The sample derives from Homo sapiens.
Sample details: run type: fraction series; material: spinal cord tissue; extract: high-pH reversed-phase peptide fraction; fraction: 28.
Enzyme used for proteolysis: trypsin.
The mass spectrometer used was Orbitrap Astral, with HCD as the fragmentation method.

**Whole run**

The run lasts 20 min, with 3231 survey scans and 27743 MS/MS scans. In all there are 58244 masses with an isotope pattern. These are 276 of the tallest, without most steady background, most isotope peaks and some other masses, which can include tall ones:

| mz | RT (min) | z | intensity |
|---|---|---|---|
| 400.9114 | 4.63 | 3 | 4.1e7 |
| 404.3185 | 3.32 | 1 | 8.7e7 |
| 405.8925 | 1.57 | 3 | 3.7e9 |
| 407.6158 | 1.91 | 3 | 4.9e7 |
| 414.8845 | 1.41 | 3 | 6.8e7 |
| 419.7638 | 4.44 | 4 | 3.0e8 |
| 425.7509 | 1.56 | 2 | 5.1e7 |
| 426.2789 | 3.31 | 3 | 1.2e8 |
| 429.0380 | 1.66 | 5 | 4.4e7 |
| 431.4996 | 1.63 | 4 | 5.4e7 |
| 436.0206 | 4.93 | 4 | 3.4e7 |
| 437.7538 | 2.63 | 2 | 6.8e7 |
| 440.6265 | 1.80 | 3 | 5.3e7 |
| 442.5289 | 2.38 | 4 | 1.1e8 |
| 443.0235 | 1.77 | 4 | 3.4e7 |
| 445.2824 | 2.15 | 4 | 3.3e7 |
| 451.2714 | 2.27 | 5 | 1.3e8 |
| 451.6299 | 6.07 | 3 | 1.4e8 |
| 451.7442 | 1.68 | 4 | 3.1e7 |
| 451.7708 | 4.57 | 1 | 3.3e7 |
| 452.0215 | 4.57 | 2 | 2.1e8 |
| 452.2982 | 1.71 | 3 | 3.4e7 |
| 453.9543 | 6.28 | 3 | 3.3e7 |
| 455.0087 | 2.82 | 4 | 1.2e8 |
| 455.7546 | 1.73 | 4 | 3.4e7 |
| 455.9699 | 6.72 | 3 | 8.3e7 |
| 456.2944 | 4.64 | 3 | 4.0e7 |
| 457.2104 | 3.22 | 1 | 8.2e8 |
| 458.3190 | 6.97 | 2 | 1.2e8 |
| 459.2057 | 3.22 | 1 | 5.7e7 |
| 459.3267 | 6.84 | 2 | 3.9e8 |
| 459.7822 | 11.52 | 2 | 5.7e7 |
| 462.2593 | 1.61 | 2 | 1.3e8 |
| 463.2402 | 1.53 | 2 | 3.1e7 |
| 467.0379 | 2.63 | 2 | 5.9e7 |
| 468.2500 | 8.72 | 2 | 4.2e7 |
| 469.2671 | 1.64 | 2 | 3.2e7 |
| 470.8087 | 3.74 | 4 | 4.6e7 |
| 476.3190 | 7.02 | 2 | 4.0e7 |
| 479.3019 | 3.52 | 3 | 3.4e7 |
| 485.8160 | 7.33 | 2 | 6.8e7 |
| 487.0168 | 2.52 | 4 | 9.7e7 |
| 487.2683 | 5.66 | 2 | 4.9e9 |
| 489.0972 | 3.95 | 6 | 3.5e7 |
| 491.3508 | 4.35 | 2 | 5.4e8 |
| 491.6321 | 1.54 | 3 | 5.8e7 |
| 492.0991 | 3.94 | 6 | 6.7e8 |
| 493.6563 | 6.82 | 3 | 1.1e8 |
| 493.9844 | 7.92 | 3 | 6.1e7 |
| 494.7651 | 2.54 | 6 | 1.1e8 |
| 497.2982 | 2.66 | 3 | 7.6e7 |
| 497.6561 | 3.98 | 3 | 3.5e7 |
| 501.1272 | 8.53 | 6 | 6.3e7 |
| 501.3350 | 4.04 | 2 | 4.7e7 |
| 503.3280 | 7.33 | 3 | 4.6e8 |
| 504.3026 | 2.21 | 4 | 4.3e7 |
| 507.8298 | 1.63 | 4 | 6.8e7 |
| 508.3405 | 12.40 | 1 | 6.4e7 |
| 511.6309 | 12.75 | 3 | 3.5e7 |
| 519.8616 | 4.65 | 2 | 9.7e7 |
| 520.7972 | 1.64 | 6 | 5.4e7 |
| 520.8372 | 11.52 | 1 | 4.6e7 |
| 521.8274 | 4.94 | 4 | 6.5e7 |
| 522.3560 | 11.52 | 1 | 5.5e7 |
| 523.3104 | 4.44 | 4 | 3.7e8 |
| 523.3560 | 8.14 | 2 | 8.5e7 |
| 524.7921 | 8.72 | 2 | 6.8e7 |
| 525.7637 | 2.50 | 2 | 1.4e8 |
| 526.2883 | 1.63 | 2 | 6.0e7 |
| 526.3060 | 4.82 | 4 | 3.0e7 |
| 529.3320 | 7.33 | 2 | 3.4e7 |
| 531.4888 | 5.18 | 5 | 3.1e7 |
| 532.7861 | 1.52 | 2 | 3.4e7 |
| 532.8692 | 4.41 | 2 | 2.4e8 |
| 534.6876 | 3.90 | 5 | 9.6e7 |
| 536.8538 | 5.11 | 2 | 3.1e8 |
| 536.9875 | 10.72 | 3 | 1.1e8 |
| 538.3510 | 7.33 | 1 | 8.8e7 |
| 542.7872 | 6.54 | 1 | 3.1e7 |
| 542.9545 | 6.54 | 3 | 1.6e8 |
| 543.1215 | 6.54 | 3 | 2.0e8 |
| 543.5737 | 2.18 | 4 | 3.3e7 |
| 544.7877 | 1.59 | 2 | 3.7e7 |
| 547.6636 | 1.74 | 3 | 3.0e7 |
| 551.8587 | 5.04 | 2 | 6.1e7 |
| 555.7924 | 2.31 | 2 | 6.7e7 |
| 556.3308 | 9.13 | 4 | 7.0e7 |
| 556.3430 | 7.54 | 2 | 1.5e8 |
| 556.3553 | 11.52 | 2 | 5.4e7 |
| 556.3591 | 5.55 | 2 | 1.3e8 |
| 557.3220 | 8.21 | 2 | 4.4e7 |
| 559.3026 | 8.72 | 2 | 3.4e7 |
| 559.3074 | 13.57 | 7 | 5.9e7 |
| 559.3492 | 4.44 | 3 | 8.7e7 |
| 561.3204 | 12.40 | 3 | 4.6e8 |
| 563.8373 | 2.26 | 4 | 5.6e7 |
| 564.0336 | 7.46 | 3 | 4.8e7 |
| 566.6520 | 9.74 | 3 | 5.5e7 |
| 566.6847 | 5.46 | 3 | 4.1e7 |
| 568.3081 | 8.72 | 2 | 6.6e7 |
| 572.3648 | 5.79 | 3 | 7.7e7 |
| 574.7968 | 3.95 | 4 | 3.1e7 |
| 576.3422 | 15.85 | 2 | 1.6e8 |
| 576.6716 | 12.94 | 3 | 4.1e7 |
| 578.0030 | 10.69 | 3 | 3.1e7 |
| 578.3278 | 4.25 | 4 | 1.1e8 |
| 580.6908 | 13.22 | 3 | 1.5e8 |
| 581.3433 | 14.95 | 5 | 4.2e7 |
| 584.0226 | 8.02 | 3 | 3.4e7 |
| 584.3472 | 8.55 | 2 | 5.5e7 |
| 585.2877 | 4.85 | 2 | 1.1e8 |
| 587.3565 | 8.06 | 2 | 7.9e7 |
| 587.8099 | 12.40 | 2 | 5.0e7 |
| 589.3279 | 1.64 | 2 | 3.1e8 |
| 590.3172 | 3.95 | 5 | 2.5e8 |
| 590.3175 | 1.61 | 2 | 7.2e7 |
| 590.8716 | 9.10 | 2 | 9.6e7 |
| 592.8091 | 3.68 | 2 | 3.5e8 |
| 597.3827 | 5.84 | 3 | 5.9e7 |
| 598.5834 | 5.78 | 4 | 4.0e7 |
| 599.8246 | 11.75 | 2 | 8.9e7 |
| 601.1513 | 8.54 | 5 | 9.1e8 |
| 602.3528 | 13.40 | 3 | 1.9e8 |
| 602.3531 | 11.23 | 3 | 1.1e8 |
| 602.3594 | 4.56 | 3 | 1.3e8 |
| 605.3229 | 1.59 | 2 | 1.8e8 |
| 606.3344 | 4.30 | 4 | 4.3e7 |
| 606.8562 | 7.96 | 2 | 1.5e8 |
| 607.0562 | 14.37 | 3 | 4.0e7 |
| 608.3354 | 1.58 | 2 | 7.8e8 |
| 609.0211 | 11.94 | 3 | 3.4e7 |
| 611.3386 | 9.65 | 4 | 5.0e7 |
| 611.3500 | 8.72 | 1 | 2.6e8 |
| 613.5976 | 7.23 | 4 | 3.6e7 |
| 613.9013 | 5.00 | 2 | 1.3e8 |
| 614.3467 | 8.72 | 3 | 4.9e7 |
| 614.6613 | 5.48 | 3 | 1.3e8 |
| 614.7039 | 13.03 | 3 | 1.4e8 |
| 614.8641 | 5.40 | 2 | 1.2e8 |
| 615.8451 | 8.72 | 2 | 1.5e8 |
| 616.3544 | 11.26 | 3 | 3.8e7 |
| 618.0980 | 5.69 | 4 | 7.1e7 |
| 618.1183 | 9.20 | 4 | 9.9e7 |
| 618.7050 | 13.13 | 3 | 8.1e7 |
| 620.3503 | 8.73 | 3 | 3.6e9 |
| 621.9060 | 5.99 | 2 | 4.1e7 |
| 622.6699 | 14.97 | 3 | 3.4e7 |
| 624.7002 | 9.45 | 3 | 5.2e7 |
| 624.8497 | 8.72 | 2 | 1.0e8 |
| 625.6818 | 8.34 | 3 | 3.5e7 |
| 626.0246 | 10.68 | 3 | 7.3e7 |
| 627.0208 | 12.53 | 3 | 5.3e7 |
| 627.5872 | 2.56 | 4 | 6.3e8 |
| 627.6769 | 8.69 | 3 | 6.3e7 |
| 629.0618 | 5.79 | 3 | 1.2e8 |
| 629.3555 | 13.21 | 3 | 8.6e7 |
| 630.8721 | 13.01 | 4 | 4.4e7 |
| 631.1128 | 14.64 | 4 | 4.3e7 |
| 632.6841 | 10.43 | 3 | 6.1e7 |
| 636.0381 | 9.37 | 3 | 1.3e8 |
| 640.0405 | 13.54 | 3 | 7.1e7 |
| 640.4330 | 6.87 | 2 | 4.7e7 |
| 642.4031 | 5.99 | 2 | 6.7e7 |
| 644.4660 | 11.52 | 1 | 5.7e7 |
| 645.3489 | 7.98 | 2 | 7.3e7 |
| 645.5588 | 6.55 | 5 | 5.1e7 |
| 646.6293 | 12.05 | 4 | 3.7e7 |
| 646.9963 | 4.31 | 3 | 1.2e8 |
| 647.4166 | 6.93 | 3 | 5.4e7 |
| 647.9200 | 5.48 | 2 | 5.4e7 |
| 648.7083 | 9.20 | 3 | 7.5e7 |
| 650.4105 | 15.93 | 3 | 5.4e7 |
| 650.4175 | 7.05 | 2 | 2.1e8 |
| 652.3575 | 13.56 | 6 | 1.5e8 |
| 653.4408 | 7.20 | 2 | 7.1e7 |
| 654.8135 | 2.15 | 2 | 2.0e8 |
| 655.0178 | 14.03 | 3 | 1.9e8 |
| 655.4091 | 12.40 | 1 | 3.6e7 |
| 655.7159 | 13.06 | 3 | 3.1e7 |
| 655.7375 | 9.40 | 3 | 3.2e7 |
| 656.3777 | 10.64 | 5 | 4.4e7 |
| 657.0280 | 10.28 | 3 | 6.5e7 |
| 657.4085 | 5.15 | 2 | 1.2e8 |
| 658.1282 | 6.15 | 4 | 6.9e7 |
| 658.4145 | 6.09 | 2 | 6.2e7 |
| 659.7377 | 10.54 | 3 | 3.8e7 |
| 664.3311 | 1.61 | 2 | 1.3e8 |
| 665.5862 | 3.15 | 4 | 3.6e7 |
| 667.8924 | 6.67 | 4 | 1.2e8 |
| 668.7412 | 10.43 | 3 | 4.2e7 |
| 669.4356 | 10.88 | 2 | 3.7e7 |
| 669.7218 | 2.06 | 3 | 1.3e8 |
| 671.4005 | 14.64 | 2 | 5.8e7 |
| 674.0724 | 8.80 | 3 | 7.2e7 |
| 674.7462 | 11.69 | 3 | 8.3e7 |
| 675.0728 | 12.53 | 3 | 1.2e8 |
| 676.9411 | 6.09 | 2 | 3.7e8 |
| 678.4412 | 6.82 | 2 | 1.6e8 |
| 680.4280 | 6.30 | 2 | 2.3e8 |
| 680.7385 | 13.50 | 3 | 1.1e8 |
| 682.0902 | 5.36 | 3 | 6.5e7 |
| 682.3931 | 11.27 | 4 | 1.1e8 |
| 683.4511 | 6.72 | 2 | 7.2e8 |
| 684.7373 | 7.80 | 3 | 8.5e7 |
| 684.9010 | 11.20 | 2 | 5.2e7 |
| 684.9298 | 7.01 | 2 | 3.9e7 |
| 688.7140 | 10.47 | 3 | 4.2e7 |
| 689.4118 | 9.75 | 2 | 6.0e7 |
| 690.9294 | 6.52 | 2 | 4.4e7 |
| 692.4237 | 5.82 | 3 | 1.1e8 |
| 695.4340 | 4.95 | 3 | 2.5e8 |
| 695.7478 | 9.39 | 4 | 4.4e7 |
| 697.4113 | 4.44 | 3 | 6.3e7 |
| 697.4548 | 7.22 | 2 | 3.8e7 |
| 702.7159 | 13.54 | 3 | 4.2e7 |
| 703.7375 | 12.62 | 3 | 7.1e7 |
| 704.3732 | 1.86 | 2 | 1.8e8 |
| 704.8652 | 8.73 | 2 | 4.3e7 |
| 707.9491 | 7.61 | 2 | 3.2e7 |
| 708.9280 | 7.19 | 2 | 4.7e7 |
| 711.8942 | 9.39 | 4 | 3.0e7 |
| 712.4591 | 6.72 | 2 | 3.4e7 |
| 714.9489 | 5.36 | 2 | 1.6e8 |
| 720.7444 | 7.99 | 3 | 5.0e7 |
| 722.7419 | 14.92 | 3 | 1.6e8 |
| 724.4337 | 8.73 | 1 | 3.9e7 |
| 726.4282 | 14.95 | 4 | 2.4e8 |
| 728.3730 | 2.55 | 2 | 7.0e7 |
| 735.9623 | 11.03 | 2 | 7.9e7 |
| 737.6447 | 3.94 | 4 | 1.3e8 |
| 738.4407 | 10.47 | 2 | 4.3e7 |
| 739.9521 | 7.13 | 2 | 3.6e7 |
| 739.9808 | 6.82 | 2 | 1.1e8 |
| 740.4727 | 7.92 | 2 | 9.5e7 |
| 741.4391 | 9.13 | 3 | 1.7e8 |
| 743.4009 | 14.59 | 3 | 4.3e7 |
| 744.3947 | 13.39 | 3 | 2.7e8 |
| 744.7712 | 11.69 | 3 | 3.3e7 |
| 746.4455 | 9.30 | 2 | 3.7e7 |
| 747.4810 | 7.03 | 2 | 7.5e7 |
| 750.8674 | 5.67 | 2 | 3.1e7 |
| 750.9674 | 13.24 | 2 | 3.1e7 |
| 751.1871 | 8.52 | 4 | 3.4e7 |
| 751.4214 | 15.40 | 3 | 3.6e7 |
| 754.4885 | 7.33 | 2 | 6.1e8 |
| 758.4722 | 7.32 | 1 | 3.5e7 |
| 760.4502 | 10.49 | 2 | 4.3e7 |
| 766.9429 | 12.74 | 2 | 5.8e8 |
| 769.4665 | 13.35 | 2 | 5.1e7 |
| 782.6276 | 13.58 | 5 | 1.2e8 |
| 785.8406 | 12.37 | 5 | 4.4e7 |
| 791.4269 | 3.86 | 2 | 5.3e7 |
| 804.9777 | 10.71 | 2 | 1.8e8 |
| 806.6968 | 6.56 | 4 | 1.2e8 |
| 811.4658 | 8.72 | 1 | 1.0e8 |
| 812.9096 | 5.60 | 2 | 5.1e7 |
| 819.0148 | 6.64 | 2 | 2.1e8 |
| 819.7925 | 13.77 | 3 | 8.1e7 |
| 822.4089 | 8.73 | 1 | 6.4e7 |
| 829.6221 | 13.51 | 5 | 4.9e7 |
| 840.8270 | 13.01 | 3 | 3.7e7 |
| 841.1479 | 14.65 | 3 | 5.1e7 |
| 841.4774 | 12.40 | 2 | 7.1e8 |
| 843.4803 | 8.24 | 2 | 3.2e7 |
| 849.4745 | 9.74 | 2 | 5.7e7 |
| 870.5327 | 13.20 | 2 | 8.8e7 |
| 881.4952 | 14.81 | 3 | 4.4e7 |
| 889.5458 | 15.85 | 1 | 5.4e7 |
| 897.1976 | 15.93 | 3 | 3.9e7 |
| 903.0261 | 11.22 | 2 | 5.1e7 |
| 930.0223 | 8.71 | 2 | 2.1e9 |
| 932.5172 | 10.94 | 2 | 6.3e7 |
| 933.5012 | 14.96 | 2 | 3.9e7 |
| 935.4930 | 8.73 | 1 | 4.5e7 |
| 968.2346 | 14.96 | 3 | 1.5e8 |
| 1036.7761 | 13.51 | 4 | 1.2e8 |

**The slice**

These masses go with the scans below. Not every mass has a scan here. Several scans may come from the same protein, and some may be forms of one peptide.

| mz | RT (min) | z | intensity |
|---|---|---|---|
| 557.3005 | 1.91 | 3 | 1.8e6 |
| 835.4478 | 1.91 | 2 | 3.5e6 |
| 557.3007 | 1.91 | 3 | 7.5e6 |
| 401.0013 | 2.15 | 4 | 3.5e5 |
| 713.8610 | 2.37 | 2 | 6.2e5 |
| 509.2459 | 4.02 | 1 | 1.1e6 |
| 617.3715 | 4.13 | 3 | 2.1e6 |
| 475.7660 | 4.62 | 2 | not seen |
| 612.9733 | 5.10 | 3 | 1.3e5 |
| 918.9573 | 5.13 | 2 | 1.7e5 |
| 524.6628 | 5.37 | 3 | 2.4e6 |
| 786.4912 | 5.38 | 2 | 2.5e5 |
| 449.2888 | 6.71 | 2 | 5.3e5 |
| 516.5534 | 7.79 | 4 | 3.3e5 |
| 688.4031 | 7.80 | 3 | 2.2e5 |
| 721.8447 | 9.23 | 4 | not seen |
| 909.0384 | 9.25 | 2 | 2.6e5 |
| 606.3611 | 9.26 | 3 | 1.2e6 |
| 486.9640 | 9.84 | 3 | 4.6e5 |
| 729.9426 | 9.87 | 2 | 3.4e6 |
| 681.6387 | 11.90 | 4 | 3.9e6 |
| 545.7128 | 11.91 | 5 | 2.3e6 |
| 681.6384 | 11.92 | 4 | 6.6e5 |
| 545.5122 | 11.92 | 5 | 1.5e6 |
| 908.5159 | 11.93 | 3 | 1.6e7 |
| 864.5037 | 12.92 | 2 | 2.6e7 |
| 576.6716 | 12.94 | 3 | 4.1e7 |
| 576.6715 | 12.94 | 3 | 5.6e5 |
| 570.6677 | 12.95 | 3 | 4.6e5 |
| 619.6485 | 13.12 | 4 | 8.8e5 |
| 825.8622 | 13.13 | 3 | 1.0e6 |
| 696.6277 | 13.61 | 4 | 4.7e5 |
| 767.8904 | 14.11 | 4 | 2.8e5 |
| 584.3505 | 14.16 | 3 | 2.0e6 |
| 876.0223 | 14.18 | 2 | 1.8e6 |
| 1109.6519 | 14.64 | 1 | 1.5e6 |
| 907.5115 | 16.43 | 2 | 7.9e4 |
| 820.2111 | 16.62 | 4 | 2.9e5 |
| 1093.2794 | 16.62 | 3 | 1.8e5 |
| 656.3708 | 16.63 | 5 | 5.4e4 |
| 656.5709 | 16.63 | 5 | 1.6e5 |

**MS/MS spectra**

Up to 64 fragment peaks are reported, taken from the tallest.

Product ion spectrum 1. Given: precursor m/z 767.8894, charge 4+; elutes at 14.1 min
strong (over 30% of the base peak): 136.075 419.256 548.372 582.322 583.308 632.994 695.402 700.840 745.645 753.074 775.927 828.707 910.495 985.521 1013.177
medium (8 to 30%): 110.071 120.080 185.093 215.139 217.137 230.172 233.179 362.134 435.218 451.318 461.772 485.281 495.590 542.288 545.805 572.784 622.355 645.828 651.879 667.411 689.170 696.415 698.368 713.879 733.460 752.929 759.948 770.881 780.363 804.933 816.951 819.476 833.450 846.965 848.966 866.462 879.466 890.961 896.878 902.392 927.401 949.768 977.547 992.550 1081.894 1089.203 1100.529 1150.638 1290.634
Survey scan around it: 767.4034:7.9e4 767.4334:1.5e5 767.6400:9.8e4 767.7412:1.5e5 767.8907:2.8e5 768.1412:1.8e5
Interpreted peaks: 110.071 (immonium H), 136.075 (immonium Y), 419.256 (b1), 451.318 (y1), 548.372 (y2), 582.322 (b2), 667.411 (a3), 695.402 (b3), 910.495 (b5)
Possible peptides:
1) [TMTpro]-NYISQYSEIAIQMMMHM[Oxidation]QPK[TMTpro] selected as M+1	very weak, 30%
2) [TMTpro]-NYISQYSEIAIQMMM[Oxidation]HMQPK[TMTpro] selected as M+1	very weak, 15%
3) [TMTpro]-NYISQYSEIAIQMM[Oxidation]MHMQPK[TMTpro] selected as M+1	very weak, 10%
4) [TMTpro]-NYISQYSEIAIQM[Oxidation]MMHMQPK[TMTpro] selected as M+1	very weak, 10%
The peaks do not settle the modification site.
Source protein: Prosaposin (PSAP, P07602), if the peptide is right

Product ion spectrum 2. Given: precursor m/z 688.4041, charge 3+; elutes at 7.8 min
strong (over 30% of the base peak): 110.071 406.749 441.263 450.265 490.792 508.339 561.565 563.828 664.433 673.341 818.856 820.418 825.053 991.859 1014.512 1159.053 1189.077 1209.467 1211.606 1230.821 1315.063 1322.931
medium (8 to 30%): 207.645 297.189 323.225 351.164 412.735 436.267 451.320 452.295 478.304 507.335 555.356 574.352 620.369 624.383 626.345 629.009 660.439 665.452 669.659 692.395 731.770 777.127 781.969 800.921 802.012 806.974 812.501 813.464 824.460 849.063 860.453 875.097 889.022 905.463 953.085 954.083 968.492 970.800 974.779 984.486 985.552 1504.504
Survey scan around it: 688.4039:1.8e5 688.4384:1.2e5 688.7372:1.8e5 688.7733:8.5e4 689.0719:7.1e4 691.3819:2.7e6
Interpreted peaks: 110.071 (immonium H), 406.749 (b5^2), 412.735 (y5^2), 441.263 (b6-18^2), 450.265 (b6^2), 451.320 (y1), 490.792 (b7-18^2), 508.339 (y2), 555.356 (b2), 563.828 (b8^2), 620.369 (b9^2), 624.383 (b3-18), 626.345 (y9^2), 664.433 (y4), 812.501 (b5), 824.460 (y5)
Possible peptides:
1) [TMTpro]-HLSLGSVQLC[Carbamidomethyl]GVGK[TMTpro]	very strong, 99%
Source protein: Glycogen debranching enzyme (AGL, P35573)

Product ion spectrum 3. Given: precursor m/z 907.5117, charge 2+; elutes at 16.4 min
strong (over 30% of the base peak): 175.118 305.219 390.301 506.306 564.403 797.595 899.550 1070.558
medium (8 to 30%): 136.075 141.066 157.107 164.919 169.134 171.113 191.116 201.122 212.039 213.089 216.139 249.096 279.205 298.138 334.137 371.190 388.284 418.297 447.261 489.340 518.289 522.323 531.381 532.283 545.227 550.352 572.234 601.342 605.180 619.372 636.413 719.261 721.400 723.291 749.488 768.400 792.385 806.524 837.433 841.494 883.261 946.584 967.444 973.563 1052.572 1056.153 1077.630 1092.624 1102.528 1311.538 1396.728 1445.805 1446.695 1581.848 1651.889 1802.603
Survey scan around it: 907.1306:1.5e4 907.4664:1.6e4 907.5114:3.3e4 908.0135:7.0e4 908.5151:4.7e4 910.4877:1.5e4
Interpreted peaks: 157.107 (y1-18), 175.118 (y1), 298.138 (PEA internal), 334.137 (AFD internal), 390.301 (a1), 418.297 (b1), 489.340 (b2), 506.306 (y4), 636.413 (b3), 749.488 (b4), 768.400 (y6), 1396.728 (y12)
Possible peptides:
1) [TMTpro]-LAFLPEAFDFIAR	very strong, 99%
Source protein: Deaminated glutathione amidase (NIT1, Q86X76)

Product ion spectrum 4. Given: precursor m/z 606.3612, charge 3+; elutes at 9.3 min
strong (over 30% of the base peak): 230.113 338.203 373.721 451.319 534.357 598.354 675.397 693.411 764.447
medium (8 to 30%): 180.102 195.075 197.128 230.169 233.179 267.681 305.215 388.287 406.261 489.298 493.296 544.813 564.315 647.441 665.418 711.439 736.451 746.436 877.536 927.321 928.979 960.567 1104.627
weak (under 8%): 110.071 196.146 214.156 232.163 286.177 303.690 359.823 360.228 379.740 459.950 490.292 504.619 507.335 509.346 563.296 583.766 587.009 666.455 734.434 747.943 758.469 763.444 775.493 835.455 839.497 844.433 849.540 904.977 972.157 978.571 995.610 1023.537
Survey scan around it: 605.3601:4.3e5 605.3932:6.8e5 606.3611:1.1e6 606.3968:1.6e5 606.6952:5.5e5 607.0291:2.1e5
Interpreted peaks: 230.113 (TQ internal), 286.177 (ALT internal), 305.215 (intact tag), 406.261 (b1), 451.319 (y1), 493.296 (b2), 534.357 (y2-64), 598.354 (y2), 647.441 (y3-64), 665.418 (a4), 675.397 (b4-18), 693.411 (b4), 711.439 (y3), 736.451 (a5), 746.436 (b5-18), 764.447 (b5), 839.497 (y4), 849.540 (a6), 877.536 (b6), 960.567 (b7-18), 978.571 (b7)
Possible peptides:
1) [TMTpro]-TSLSALTQLM[Oxidation]K[TMTpro]	very strong, 99%
Source protein: Syntaxin-binding protein 3 (STXBP3, O00186)

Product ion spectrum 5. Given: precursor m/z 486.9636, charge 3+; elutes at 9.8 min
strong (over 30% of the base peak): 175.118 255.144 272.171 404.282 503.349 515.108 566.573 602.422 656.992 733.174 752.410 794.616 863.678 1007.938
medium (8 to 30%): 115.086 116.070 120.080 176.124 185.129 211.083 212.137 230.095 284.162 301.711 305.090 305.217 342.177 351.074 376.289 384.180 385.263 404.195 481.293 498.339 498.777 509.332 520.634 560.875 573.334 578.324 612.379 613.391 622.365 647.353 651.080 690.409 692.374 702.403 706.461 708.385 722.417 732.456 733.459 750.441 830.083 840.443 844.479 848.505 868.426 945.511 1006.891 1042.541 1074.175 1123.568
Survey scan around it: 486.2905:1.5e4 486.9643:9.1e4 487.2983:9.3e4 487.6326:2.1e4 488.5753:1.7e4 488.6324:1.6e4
Interpreted peaks: 175.118 (y1), 176.124 (y1 M+1), 255.144 (y2-17), 272.171 (y2), 342.177 (NNI internal), 376.289 (a1), 404.282 (b1), 481.293 (prec-17^3), 498.339 (y4), 503.349 (b2), 602.422 (b3), 612.379 (y5), 733.459 (b4), 840.443 (y7-17)
Possible peptides:
1) [TMTpro]-VVVMNNILPR	very strong, 99%
Source protein: Phosphatidylinositol 4-phosphate 5-kinase type-1 gamma (PIP5K1C, O60331)

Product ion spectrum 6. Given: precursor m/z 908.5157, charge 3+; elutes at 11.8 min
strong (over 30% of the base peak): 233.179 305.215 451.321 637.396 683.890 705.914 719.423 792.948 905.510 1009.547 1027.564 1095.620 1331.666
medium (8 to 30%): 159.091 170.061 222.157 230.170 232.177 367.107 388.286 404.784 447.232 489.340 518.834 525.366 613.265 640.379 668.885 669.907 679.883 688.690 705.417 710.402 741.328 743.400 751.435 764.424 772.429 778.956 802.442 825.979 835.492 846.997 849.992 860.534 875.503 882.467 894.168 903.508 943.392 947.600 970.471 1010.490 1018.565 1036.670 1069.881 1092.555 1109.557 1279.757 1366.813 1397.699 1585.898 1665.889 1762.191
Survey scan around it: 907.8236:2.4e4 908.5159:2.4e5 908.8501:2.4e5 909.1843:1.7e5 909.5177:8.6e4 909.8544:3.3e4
Interpreted peaks: 159.091 (immonium W), 305.215 (intact tag), 404.784 (b2^2), 451.321 (y1), 518.834 (b4^2), 637.396 (y2), 640.379 (b6^2), 683.890 (b7^2), 710.402 (b8-18^2), 719.423 (b8^2), 751.435 (y3), 792.948 (b9^2), 1009.547 (y5-17), 1036.670 (b4), 1279.757 (b6)
Possible peptides:
1) [TMTpro]-AK[TMTpro]LDENSAFLQFNWK[TMTpro]	very strong, 99%
Source protein: Spectrin alpha chain, non-erythrocytic 1 (SPTAN1, Q13813)

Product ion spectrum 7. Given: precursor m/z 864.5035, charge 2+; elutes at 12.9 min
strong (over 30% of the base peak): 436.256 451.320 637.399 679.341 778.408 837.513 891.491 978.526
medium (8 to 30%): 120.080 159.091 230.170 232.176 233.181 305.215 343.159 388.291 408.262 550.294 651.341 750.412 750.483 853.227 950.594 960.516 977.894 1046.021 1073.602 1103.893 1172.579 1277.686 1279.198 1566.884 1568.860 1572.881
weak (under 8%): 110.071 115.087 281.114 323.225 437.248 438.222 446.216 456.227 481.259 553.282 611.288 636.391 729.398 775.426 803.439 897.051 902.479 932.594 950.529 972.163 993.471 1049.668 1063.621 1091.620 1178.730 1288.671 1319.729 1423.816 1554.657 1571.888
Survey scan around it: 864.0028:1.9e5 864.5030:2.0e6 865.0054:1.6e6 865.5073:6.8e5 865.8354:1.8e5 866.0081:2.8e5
Interpreted peaks: 159.091 (immonium W), 305.215 (intact tag), 343.159 (NEV internal), 408.262 (a1), 436.256 (b1), 451.320 (y1), 550.294 (b2), 637.399 (y2), 651.341 (a3), 679.341 (b3), 750.412 (a4), 750.483 (y3), 778.408 (b4), 837.513 (y4), 891.491 (b5), 932.594 (y5-18), 950.529 (a6), 950.594 (y5), 960.516 (b6-18), 978.526 (b6), 1049.668 (y6), 1073.602 (b7-18), 1277.686 (b8)
Possible peptides:
1) [TMTpro]-MNEVISLWK[TMTpro]	very strong, 99%
Source protein: Spectrin alpha chain, non-erythrocytic 1 (SPTAN1, Q13813)

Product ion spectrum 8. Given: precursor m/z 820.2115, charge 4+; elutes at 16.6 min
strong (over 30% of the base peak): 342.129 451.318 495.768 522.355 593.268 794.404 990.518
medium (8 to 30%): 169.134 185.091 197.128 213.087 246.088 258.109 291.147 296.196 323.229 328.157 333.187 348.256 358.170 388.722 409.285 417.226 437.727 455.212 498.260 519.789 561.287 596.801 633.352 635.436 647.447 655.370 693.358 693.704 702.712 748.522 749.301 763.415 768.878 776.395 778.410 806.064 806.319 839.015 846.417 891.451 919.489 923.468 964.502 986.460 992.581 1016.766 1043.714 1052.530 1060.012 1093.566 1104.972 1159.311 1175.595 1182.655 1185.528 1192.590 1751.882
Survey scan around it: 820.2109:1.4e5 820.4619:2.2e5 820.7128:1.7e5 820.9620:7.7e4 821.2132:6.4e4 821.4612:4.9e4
Interpreted peaks: 296.196 (VPV internal), 358.170 (TQQ internal), 451.318 (y1), 522.355 (y2), 635.436 (y3), 693.358 (b3), 748.522 (y4), 776.395 (b4-18), 794.404 (b4), 891.451 (b5), 990.518 (b6), 1043.714 (y7), 1192.590 (b8)
Possible peptides:
1) [TMTpro]-DC[Carbamidomethyl]LTPVMAVNMLTQQEVPVVILAK[TMTpro]	strong, 90%
Source protein: Leucine--tRNA ligase, mitochondrial (LARS2, Q15031)

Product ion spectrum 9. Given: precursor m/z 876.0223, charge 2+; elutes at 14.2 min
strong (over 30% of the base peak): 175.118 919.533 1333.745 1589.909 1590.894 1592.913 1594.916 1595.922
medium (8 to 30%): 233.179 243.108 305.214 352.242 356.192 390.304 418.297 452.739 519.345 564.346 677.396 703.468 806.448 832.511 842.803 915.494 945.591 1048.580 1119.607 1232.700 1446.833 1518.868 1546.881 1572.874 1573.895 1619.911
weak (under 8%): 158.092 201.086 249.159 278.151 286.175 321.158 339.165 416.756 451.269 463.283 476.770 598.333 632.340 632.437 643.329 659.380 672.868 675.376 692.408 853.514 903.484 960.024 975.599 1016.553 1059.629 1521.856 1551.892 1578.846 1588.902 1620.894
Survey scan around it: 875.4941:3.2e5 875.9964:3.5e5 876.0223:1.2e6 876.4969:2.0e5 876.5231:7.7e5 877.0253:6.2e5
Interpreted peaks: 158.092 (y1-17), 175.118 (y1), 286.175 (TLA internal), 305.214 (intact tag), 321.158 (y2-17), 356.192 (LNQ internal), 390.304 (a1), 418.297 (b1), 451.269 (y3), 519.345 (b2), 564.346 (y4), 632.437 (b3), 675.376 (y5-17), 692.408 (y5), 703.468 (b4), 806.448 (y6), 832.511 (b5), 919.533 (y7), 945.591 (b6), 1048.580 (y8), 1059.629 (b7), 1119.607 (y9), 1232.700 (y10), 1333.745 (y11)
Possible peptides:
1) [TMTpro]-LTLAELNQILYR	very strong, 99%
Source protein: Glycogen debranching enzyme (AGL, P35573)

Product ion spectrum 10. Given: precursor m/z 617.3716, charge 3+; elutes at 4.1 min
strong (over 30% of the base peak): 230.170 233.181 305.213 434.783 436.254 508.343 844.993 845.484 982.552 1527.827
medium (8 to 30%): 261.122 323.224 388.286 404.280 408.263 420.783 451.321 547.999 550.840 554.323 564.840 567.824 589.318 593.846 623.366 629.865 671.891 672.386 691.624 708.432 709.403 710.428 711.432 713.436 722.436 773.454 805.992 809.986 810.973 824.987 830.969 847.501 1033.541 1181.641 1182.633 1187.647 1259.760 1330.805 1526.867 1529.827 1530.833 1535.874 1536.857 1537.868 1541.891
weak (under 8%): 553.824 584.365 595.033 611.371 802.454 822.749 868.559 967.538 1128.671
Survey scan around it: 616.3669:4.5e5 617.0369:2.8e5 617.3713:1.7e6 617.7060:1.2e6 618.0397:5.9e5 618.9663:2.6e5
Interpreted peaks: 305.213 (intact tag), 408.263 (a1), 434.783 (b2^2), 436.254 (b1), 451.321 (y1), 508.343 (y2), 564.840 (b4^2), 611.371 (prec-18^3), 623.366 (y3), 671.891 (b6^2), 722.436 (y4), 868.559 (b2), 982.552 (y6), 1128.671 (b4)
Possible peptides:
1) [TMTpro]-MK[TMTpro]PYVDGK[TMTpro]	very strong, 99%
Source protein: Spectrin alpha chain, non-erythrocytic 1 (SPTAN1, Q13813)

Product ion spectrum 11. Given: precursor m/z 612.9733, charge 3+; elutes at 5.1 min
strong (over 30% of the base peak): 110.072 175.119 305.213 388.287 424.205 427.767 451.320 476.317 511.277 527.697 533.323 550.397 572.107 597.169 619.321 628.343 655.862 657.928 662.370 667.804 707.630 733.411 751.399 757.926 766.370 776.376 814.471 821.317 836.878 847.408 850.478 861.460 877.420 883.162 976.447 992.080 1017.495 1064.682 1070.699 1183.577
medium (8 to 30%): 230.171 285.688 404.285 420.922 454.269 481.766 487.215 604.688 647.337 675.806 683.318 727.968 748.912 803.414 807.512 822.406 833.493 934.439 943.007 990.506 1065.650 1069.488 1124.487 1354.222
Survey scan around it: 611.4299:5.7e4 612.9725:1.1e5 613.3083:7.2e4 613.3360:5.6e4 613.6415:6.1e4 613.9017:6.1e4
Interpreted peaks: 175.119 (y1), 305.213 (intact tag), 424.205 (y7^2), 533.323 (b2), 647.337 (y5), 662.370 (b3), 733.411 (b4), 776.376 (y6), 847.408 (y7), 861.460 (b5), 976.447 (y8), 990.506 (b6)
Possible peptides:
1) [TMTpro]-LDEAQEAEC[Carbamidomethyl]QALR	very strong, 99%
Source protein: Serine/threonine-protein kinase TAO3 (TAOK3, Q9H2K8)

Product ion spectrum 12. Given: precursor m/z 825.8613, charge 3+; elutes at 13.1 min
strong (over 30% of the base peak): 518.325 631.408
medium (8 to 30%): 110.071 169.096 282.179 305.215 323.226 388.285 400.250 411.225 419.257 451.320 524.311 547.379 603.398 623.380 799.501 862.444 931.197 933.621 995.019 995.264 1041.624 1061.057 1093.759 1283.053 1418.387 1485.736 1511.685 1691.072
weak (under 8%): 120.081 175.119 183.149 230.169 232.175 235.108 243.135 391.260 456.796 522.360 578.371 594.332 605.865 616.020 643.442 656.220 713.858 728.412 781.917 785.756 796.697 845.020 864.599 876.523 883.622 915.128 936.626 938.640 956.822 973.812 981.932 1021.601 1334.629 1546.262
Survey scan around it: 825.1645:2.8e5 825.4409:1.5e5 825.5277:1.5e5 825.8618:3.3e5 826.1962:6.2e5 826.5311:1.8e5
Interpreted peaks: 169.096 (PA internal), 243.135 (LE internal), 282.179 (IPA internal), 305.215 (intact tag), 391.260 (a1), 411.225 (PALE internal), 419.257 (b1), 451.320 (y1), 518.325 (b2), 524.311 (PALEL internal), 547.379 (y4^2), 623.380 (PALELV internal), 631.408 (b3), 643.442 (PIK[TMTpro] internal), 799.501 (b5), 883.622 (y2), 1041.624 (b7), 1093.759 (y4)
Possible peptides:
1) [TMTpro]-NVIPALELVEPIK[TMTpro]K[TMTpro]	very strong, 99%
Source protein: Prosaposin (PSAP, P07602)

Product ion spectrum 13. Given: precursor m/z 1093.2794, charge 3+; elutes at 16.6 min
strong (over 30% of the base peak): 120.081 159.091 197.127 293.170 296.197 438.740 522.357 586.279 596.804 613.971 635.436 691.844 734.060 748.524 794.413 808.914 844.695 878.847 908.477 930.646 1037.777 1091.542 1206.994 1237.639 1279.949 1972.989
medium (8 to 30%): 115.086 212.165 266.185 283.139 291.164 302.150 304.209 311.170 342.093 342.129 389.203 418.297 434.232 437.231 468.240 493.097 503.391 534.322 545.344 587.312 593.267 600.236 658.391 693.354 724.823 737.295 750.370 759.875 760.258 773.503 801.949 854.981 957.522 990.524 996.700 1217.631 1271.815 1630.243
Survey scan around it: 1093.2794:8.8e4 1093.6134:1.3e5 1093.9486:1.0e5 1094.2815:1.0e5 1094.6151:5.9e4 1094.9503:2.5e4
The same neutral mass as scan 8, in a different charge state and at about the same time. Shared peaks include scan 8's b3, b6, y2, y3 and y4.
Interpreted peaks: 522.357 (y2), 635.436 (y3), 693.354 (b3), 748.524 (y4), 990.524 (b6), 1271.815 (y9)
Possible peptides:
1) [TMTpro]-DC[Carbamidomethyl]LTPVMAVNMLTQQEVPVVILAK[TMTpro]	strong, 90%
Source protein: Leucine--tRNA ligase, mitochondrial (LARS2, Q15031)

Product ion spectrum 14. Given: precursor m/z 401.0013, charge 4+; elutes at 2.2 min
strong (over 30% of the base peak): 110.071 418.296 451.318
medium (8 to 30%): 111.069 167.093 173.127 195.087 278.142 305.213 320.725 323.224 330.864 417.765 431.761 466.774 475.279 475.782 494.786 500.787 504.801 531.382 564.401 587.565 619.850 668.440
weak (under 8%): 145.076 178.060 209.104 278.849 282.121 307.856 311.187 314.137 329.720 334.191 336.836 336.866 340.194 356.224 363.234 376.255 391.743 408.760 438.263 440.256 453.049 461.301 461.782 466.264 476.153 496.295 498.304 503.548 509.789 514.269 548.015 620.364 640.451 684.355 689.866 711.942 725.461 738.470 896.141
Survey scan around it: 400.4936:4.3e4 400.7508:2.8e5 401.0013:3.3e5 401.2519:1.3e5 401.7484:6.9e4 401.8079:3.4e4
Interpreted peaks: 110.071 (immonium H), 167.093 (HG-28 internal), 195.087 (HG internal), 282.121 (GHS internal), 305.213 (intact tag), 363.234 (b4^2), 418.296 (b1), 431.761 (b5^2), 438.263 (y5^2), 451.318 (y1), 466.774 (y6^2), 475.279 (b6^2), 475.782 (b6^2 M+1), 509.789 (b7-18^2), 531.382 (b2), 564.401 (y2), 640.451 (a3), 668.440 (b3), 725.461 (b4), 738.470 (y4)
Possible peptides:
1) [TMTpro]-LLHGHSSLK[TMTpro] selected as M+1	very strong, 99%
Source protein: Leucine--tRNA ligase, mitochondrial (LARS2, Q15031)

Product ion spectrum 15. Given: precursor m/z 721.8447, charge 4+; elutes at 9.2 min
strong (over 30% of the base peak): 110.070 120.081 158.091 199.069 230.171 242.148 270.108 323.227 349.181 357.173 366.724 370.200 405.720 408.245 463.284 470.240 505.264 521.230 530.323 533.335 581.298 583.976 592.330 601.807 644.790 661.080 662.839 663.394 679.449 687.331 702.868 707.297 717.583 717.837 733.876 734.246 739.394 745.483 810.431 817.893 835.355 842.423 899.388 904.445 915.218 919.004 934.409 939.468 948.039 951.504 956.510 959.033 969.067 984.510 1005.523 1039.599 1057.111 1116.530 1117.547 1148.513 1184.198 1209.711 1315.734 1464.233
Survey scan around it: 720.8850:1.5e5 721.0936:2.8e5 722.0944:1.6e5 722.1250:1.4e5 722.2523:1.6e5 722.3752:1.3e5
Interpreted peaks: 120.081 (immonium F), 158.091 (y1-17), 270.108 (GDP internal), 349.181 (y3), 463.284 (b2), 521.230 (y5), 592.330 (b3), 644.790 (y13^2), 707.297 (y7), 739.394 (b4), 810.431 (b5), 835.355 (y8), 939.468 (b6), 1116.530 (y11)
Possible peptides:
1) [TMTpro]-GTEFAESADAALQGDPALQDAGDSSR selected as M+1	strong, 90%
Source protein: Glycophorin-C (GYPC, P04921)

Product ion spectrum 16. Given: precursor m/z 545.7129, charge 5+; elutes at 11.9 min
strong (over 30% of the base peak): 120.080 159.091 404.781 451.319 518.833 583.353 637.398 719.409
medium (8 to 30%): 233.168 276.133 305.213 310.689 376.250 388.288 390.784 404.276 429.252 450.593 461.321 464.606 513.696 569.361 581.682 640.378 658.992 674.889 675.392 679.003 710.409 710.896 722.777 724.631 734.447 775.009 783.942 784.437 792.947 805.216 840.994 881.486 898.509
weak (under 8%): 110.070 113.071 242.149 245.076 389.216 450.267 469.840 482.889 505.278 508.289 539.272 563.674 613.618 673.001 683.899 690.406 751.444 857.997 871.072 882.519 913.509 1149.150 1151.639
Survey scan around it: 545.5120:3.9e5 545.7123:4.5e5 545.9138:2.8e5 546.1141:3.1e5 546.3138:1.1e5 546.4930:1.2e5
Interpreted peaks: 120.080 (immonium F), 159.091 (immonium W), 242.149 (LQ internal), 245.076 (DE internal), 276.133 (QF internal), 305.213 (intact tag), 310.689 (y2-17^2), 376.250 (b1), 389.216 (FLQ internal), 404.781 (b2^2), 451.319 (y1), 461.321 (b3^2), 505.278 (y5-17^2), 518.833 (b4^2), 583.353 (b5^2), 637.398 (y2), 640.378 (b6^2), 674.889 (b7-18^2), 675.392 (b7-18^2 M+1), 683.899 (b7^2), 710.409 (b8-18^2), 710.896 (b8-17^2), 719.409 (b8^2), 751.444 (y3), 783.942 (b9-18^2), 784.437 (b9-17^2), 792.947 (b9^2), 881.486 (y4-17), 898.509 (y4), 913.509 (b11^2)
Possible peptides:
1) [TMTpro]-AK[TMTpro]LDENSAFLQFNWK[TMTpro] selected as M+1	very strong, 99%
Source protein: Spectrin alpha chain, non-erythrocytic 1 (SPTAN1, Q13813)

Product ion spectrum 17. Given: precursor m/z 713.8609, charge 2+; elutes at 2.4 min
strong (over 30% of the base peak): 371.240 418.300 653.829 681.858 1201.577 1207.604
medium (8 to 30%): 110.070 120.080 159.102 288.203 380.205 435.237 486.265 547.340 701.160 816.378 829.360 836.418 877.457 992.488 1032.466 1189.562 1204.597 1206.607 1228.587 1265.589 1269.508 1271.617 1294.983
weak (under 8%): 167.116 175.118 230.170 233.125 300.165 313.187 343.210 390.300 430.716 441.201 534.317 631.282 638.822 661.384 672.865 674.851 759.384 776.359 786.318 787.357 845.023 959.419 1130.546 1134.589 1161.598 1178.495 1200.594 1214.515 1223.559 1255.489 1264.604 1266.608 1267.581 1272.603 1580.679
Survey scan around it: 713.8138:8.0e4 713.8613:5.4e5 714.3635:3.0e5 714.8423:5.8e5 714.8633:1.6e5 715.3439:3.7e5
Interpreted peaks: 175.118 (y1), 288.203 (y2), 371.240 (y3-64), 390.300 (a1), 418.300 (b1), 435.237 (y3), 486.265 (y4-64), 547.340 (b2), 661.384 (b3), 681.858 (prec-64^2), 877.457 (b5), 992.488 (b6)
Possible peptides:
1) [TMTpro]-IENESDM[Oxidation]IR	strong, 90%
Source protein: Syntaxin-binding protein 3 (STXBP3, O00186)

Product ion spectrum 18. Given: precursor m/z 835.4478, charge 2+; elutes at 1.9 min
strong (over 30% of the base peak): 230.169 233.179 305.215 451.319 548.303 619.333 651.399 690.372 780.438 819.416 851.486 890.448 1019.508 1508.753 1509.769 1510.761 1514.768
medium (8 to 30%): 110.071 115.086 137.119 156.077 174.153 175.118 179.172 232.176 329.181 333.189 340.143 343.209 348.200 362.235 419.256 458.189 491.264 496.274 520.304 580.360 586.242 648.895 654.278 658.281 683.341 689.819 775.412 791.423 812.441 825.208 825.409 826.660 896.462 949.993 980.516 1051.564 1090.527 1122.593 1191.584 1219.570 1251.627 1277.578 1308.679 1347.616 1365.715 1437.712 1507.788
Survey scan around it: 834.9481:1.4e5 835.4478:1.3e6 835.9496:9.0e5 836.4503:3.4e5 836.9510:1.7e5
Interpreted peaks: 305.215 (intact tag), 362.235 (b1), 419.256 (b2), 451.319 (y1), 520.304 (a3), 548.303 (b3), 580.360 (y2), 619.333 (b4), 651.399 (y3), 690.372 (b5), 780.438 (y4), 791.423 (a6), 819.416 (b6), 851.486 (y5), 890.448 (b7), 980.516 (y6), 1019.508 (b8), 1051.564 (y7), 1090.527 (b9), 1122.593 (y8), 1191.584 (a10), 1219.570 (b10), 1251.627 (y9), 1308.679 (y10)
Possible peptides:
1) [TMTpro]-GGEAAEAEAEK[TMTpro]	very strong, 99%
Source protein: Metallothionein-3 (MT3, P25713)

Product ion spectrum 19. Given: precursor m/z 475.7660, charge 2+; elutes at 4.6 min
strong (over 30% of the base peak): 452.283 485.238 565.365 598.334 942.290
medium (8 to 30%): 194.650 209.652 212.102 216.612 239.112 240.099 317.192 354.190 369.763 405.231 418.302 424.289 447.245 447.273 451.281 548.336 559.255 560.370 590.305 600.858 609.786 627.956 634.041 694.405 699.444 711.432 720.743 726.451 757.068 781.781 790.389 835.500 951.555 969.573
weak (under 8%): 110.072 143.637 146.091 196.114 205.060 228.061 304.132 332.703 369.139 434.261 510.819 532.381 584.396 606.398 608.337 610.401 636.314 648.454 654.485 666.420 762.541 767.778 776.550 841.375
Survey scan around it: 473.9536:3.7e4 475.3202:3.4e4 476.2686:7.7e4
Interpreted peaks: none made
Possible peptides: no confident match

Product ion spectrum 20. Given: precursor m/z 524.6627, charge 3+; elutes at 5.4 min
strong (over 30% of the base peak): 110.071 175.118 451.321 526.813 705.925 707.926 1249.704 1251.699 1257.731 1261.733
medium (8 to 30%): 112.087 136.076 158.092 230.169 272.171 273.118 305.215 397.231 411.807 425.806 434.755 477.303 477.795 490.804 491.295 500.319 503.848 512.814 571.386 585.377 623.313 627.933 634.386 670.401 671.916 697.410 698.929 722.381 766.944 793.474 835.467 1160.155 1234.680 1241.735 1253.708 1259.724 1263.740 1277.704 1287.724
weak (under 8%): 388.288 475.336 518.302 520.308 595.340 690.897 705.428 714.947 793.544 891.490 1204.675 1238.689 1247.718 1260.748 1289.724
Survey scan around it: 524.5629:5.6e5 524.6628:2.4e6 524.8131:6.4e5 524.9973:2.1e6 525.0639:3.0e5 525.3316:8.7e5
Interpreted peaks: 112.087 (immonium R-17), 136.076 (immonium Y), 158.092 (y1-17), 175.118 (y1), 273.118 (y2-17), 305.215 (intact tag), 425.806 (b2^2), 475.336 (b3^2), 503.848 (b4^2), 585.377 (b5^2), 623.313 (y5), 722.381 (y6), 835.467 (y7)
Possible peptides:
1) [TMTpro]-K[TMTpro]LVGYLDR	very strong, 99%
Source protein: Prosaposin (PSAP, P07602)

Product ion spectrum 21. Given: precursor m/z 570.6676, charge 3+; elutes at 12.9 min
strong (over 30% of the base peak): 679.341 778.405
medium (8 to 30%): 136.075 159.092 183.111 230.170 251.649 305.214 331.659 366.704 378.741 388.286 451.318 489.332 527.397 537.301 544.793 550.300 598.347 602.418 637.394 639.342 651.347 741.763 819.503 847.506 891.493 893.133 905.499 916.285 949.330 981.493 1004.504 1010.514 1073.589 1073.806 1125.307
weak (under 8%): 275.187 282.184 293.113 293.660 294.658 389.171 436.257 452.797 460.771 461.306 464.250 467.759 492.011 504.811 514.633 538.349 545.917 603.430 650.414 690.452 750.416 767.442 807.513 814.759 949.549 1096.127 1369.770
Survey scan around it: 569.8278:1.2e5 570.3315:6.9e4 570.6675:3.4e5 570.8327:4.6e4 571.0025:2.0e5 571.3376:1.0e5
Against scan 7, this peptide measures about 18.01 Da lighter. Shared peaks include that scan's b1, b2, b3, b4, b5, y1 and y2. Moved by the same mass: that scan's y4 to 819.503.
Interpreted peaks: 159.092 (immonium W), 305.214 (intact tag), 436.257 (b1), 451.318 (y1), 550.300 (b2), 637.394 (y2), 651.347 (a3), 679.341 (b3), 750.416 (a4), 778.405 (b4), 819.503 (y4), 891.493 (b5), 1073.589 (b7)
Possible peptides:
1) [TMTpro]-MNEVIS[Dehydrated]LWK[TMTpro]	strong, 90%
Source protein: Spectrin alpha chain, non-erythrocytic 1 (SPTAN1, Q13813)

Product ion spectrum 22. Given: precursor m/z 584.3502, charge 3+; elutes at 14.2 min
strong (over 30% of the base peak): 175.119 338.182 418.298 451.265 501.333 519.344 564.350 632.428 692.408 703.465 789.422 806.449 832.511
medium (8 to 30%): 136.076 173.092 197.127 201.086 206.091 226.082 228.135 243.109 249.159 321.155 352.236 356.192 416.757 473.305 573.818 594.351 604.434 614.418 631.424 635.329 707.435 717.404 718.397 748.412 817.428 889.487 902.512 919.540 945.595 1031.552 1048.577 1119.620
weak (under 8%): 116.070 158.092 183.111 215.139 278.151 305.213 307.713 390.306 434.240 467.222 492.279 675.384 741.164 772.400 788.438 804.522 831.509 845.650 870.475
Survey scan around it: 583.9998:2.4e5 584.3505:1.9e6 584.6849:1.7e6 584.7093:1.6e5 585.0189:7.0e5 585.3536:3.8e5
Same neutral mass as scan 9, at another charge and at about the same time. The peaks in common include scan 9's y1, y3, y4, y5, y6, y7, y8 and y9.
Interpreted peaks: 136.076 (immonium Y), 158.092 (y1-17), 173.092 (AE-28 internal), 175.119 (y1), 197.127 (TL-18 internal), 201.086 (AE internal), 215.139 (TL internal), 228.135 (LN internal), 243.109 (NQ internal), 305.213 (intact tag), 321.155 (y2-17), 338.182 (y2), 356.192 (LNQ internal), 390.306 (a1), 418.298 (b1), 434.240 (y3-17), 451.265 (y3), 501.333 (b2-18), 519.344 (b2), 564.350 (y4), 604.434 (a3), 614.418 (b3-18), 632.428 (b3), 675.384 (y5-17), 692.408 (y5), 703.465 (b4), 789.422 (y6-17), 806.449 (y6), 832.511 (b5), 902.512 (y7-17), 919.540 (y7), 945.595 (b6), 1031.552 (y8-17), 1048.577 (y8), 1119.620 (y9)
Possible peptides:
1) [TMTpro]-LTLAELNQILYR	very strong, 99%
Source protein: Glycogen debranching enzyme (AGL, P35573)
Probable second peptide in the scan: [TMTpro]-SNEILTAIIQGMR/3 at m/z 584.00, with 635.329 (b3), 717.404 (y6), 748.412 (b4), 788.438 (y7), 889.487 (y8)

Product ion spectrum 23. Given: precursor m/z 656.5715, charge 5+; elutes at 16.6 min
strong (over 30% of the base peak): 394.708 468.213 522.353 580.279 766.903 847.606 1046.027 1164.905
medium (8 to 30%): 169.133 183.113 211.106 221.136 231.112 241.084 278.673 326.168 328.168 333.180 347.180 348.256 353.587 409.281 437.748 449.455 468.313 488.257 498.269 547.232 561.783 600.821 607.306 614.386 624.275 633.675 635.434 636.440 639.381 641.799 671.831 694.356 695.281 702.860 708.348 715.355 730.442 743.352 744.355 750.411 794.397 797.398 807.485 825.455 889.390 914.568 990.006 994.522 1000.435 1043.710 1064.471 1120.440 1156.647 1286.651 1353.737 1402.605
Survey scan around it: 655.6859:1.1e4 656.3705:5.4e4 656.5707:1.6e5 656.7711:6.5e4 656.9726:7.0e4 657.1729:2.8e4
Interpreted peaks: 522.353 (y2), 580.279 (b2), 635.434 (y3), 636.440 (y3 M+1), 794.397 (b4), 847.606 (y5), 1043.710 (y7)
Possible peptides:
1) [TMTpro]-DC[Carbamidomethyl]LTPVMAVNMLTQQEVPVVILAK[TMTpro] selected as M+1	weak, 50%
Source protein: Leucine--tRNA ligase, mitochondrial (LARS2, Q15031), if the peptide is right

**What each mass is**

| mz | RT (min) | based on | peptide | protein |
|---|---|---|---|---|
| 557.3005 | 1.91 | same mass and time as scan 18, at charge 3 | [TMTpro]-GGEAAEAEAEK[TMTpro] | MT3 |
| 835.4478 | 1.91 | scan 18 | [TMTpro]-GGEAAEAEAEK[TMTpro] | MT3 |
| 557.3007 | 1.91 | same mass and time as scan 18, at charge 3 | [TMTpro]-GGEAAEAEAEK[TMTpro] | MT3 |
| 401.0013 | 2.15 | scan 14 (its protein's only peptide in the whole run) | [TMTpro]-LLHGHSSLK[TMTpro] selected as M+1 | LARS2 (rests on one peptide) |
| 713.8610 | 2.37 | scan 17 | [TMTpro]-IENESDM[Oxidation]IR | STXBP3 |
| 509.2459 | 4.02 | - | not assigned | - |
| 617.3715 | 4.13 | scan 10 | [TMTpro]-MK[TMTpro]PYVDGK[TMTpro] | SPTAN1 |
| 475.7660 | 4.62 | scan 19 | not assigned | - |
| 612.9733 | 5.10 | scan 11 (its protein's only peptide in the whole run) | [TMTpro]-LDEAQEAEC[Carbamidomethyl]QALR | TAOK3 (rests on one peptide) |
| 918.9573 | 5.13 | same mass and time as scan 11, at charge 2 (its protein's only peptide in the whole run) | [TMTpro]-LDEAQEAEC[Carbamidomethyl]QALR | TAOK3 (rests on one peptide) |
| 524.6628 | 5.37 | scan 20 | [TMTpro]-K[TMTpro]LVGYLDR | PSAP |
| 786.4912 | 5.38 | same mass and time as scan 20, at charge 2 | [TMTpro]-K[TMTpro]LVGYLDR | PSAP |
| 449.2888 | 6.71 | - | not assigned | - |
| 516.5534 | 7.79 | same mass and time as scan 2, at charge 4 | [TMTpro]-HLSLGSVQLC[Carbamidomethyl]GVGK[TMTpro] | AGL |
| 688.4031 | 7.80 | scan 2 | [TMTpro]-HLSLGSVQLC[Carbamidomethyl]GVGK[TMTpro] | AGL |
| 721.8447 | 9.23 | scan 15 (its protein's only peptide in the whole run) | [TMTpro]-GTEFAESADAALQGDPALQDAGDSSR selected as M+1 | GYPC (rests on one peptide) |
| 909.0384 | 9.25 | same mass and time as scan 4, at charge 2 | [TMTpro]-TSLSALTQLM[Oxidation]K[TMTpro] | STXBP3 |
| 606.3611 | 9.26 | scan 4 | [TMTpro]-TSLSALTQLM[Oxidation]K[TMTpro] | STXBP3 |
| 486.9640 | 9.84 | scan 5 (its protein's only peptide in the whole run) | [TMTpro]-VVVMNNILPR | PIP5K1C (rests on one peptide) |
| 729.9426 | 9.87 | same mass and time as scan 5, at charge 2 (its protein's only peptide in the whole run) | [TMTpro]-VVVMNNILPR | PIP5K1C (rests on one peptide) |
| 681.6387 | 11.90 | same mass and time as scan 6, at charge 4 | [TMTpro]-AK[TMTpro]LDENSAFLQFNWK[TMTpro] | SPTAN1 |
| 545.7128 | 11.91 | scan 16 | [TMTpro]-AK[TMTpro]LDENSAFLQFNWK[TMTpro] selected as M+1 | SPTAN1 |
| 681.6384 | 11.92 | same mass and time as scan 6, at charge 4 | [TMTpro]-AK[TMTpro]LDENSAFLQFNWK[TMTpro] | SPTAN1 |
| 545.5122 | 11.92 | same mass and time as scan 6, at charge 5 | [TMTpro]-AK[TMTpro]LDENSAFLQFNWK[TMTpro] | SPTAN1 |
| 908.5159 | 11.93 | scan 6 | [TMTpro]-AK[TMTpro]LDENSAFLQFNWK[TMTpro] | SPTAN1 |
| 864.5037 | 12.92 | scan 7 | [TMTpro]-MNEVISLWK[TMTpro] | SPTAN1 |
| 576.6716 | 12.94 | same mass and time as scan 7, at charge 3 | [TMTpro]-MNEVISLWK[TMTpro] | SPTAN1 |
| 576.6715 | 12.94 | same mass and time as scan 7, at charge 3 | [TMTpro]-MNEVISLWK[TMTpro] | SPTAN1 |
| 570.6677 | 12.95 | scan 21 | [TMTpro]-MNEVIS[Dehydrated]LWK[TMTpro] | SPTAN1 |
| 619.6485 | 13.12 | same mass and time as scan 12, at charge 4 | [TMTpro]-NVIPALELVEPIK[TMTpro]K[TMTpro] | PSAP |
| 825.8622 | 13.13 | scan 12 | [TMTpro]-NVIPALELVEPIK[TMTpro]K[TMTpro] | PSAP |
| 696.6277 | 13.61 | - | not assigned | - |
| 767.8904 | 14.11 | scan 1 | [TMTpro]-NYISQYSEIAIQMMMHM[Oxidation]QPK[TMTpro] selected as M+1 (only a guess) | PSAP, if the peptide is right |
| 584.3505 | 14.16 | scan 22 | [TMTpro]-LTLAELNQILYR | AGL |
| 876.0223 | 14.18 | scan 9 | [TMTpro]-LTLAELNQILYR | AGL |
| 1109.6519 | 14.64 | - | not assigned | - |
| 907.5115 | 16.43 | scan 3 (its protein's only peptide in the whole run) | [TMTpro]-LAFLPEAFDFIAR | NIT1 (rests on one peptide) |
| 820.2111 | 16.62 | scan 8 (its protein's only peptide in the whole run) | [TMTpro]-DC[Carbamidomethyl]LTPVMAVNMLTQQEVPVVILAK[TMTpro] | LARS2 (rests on one peptide) |
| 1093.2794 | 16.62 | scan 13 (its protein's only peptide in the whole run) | [TMTpro]-DC[Carbamidomethyl]LTPVMAVNMLTQQEVPVVILAK[TMTpro] | LARS2 (rests on one peptide) |
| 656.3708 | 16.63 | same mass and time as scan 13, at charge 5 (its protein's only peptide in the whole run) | [TMTpro]-DC[Carbamidomethyl]LTPVMAVNMLTQQEVPVVILAK[TMTpro] | LARS2 (rests on one peptide) |
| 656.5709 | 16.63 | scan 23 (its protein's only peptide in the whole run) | [TMTpro]-DC[Carbamidomethyl]LTPVMAVNMLTQQEVPVVILAK[TMTpro] selected as M+1 (uncertain) | LARS2, if the peptide is right (rests on one peptide) |

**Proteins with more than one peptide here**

- Scans 2, 9 and 22: 2 peptides of Glycogen debranching enzyme (AGL, P35573). These scans cover residues 899-910 and 1039-1052 of its 1532 residues.
- Scans 4 and 17: 2 peptides of Syntaxin-binding protein 3 (STXBP3, O00186). These scans cover residues 322-332 and 432-440 of its 592 residues.
- Scans 6, 7, 10, 16 and 21: 3 peptides of Spectrin alpha chain, non-erythrocytic 1 (SPTAN1, Q13813). These scans cover residues 653-661, 1970-1984 and 2445-2452 of its 2472 residues.
- Scans 8, 13 and 14: 2 peptides of Leucine--tRNA ligase, mitochondrial (LARS2, Q15031). These scans cover residues 320-328 and 340-363 of its 903 residues. Scan 23 may belong here too.
- Scans 12 and 20: 2 peptides of Prosaposin (PSAP, P07602). These scans cover residues 291-304 and 414-421 of its 524 residues. Scan 1 may belong here too.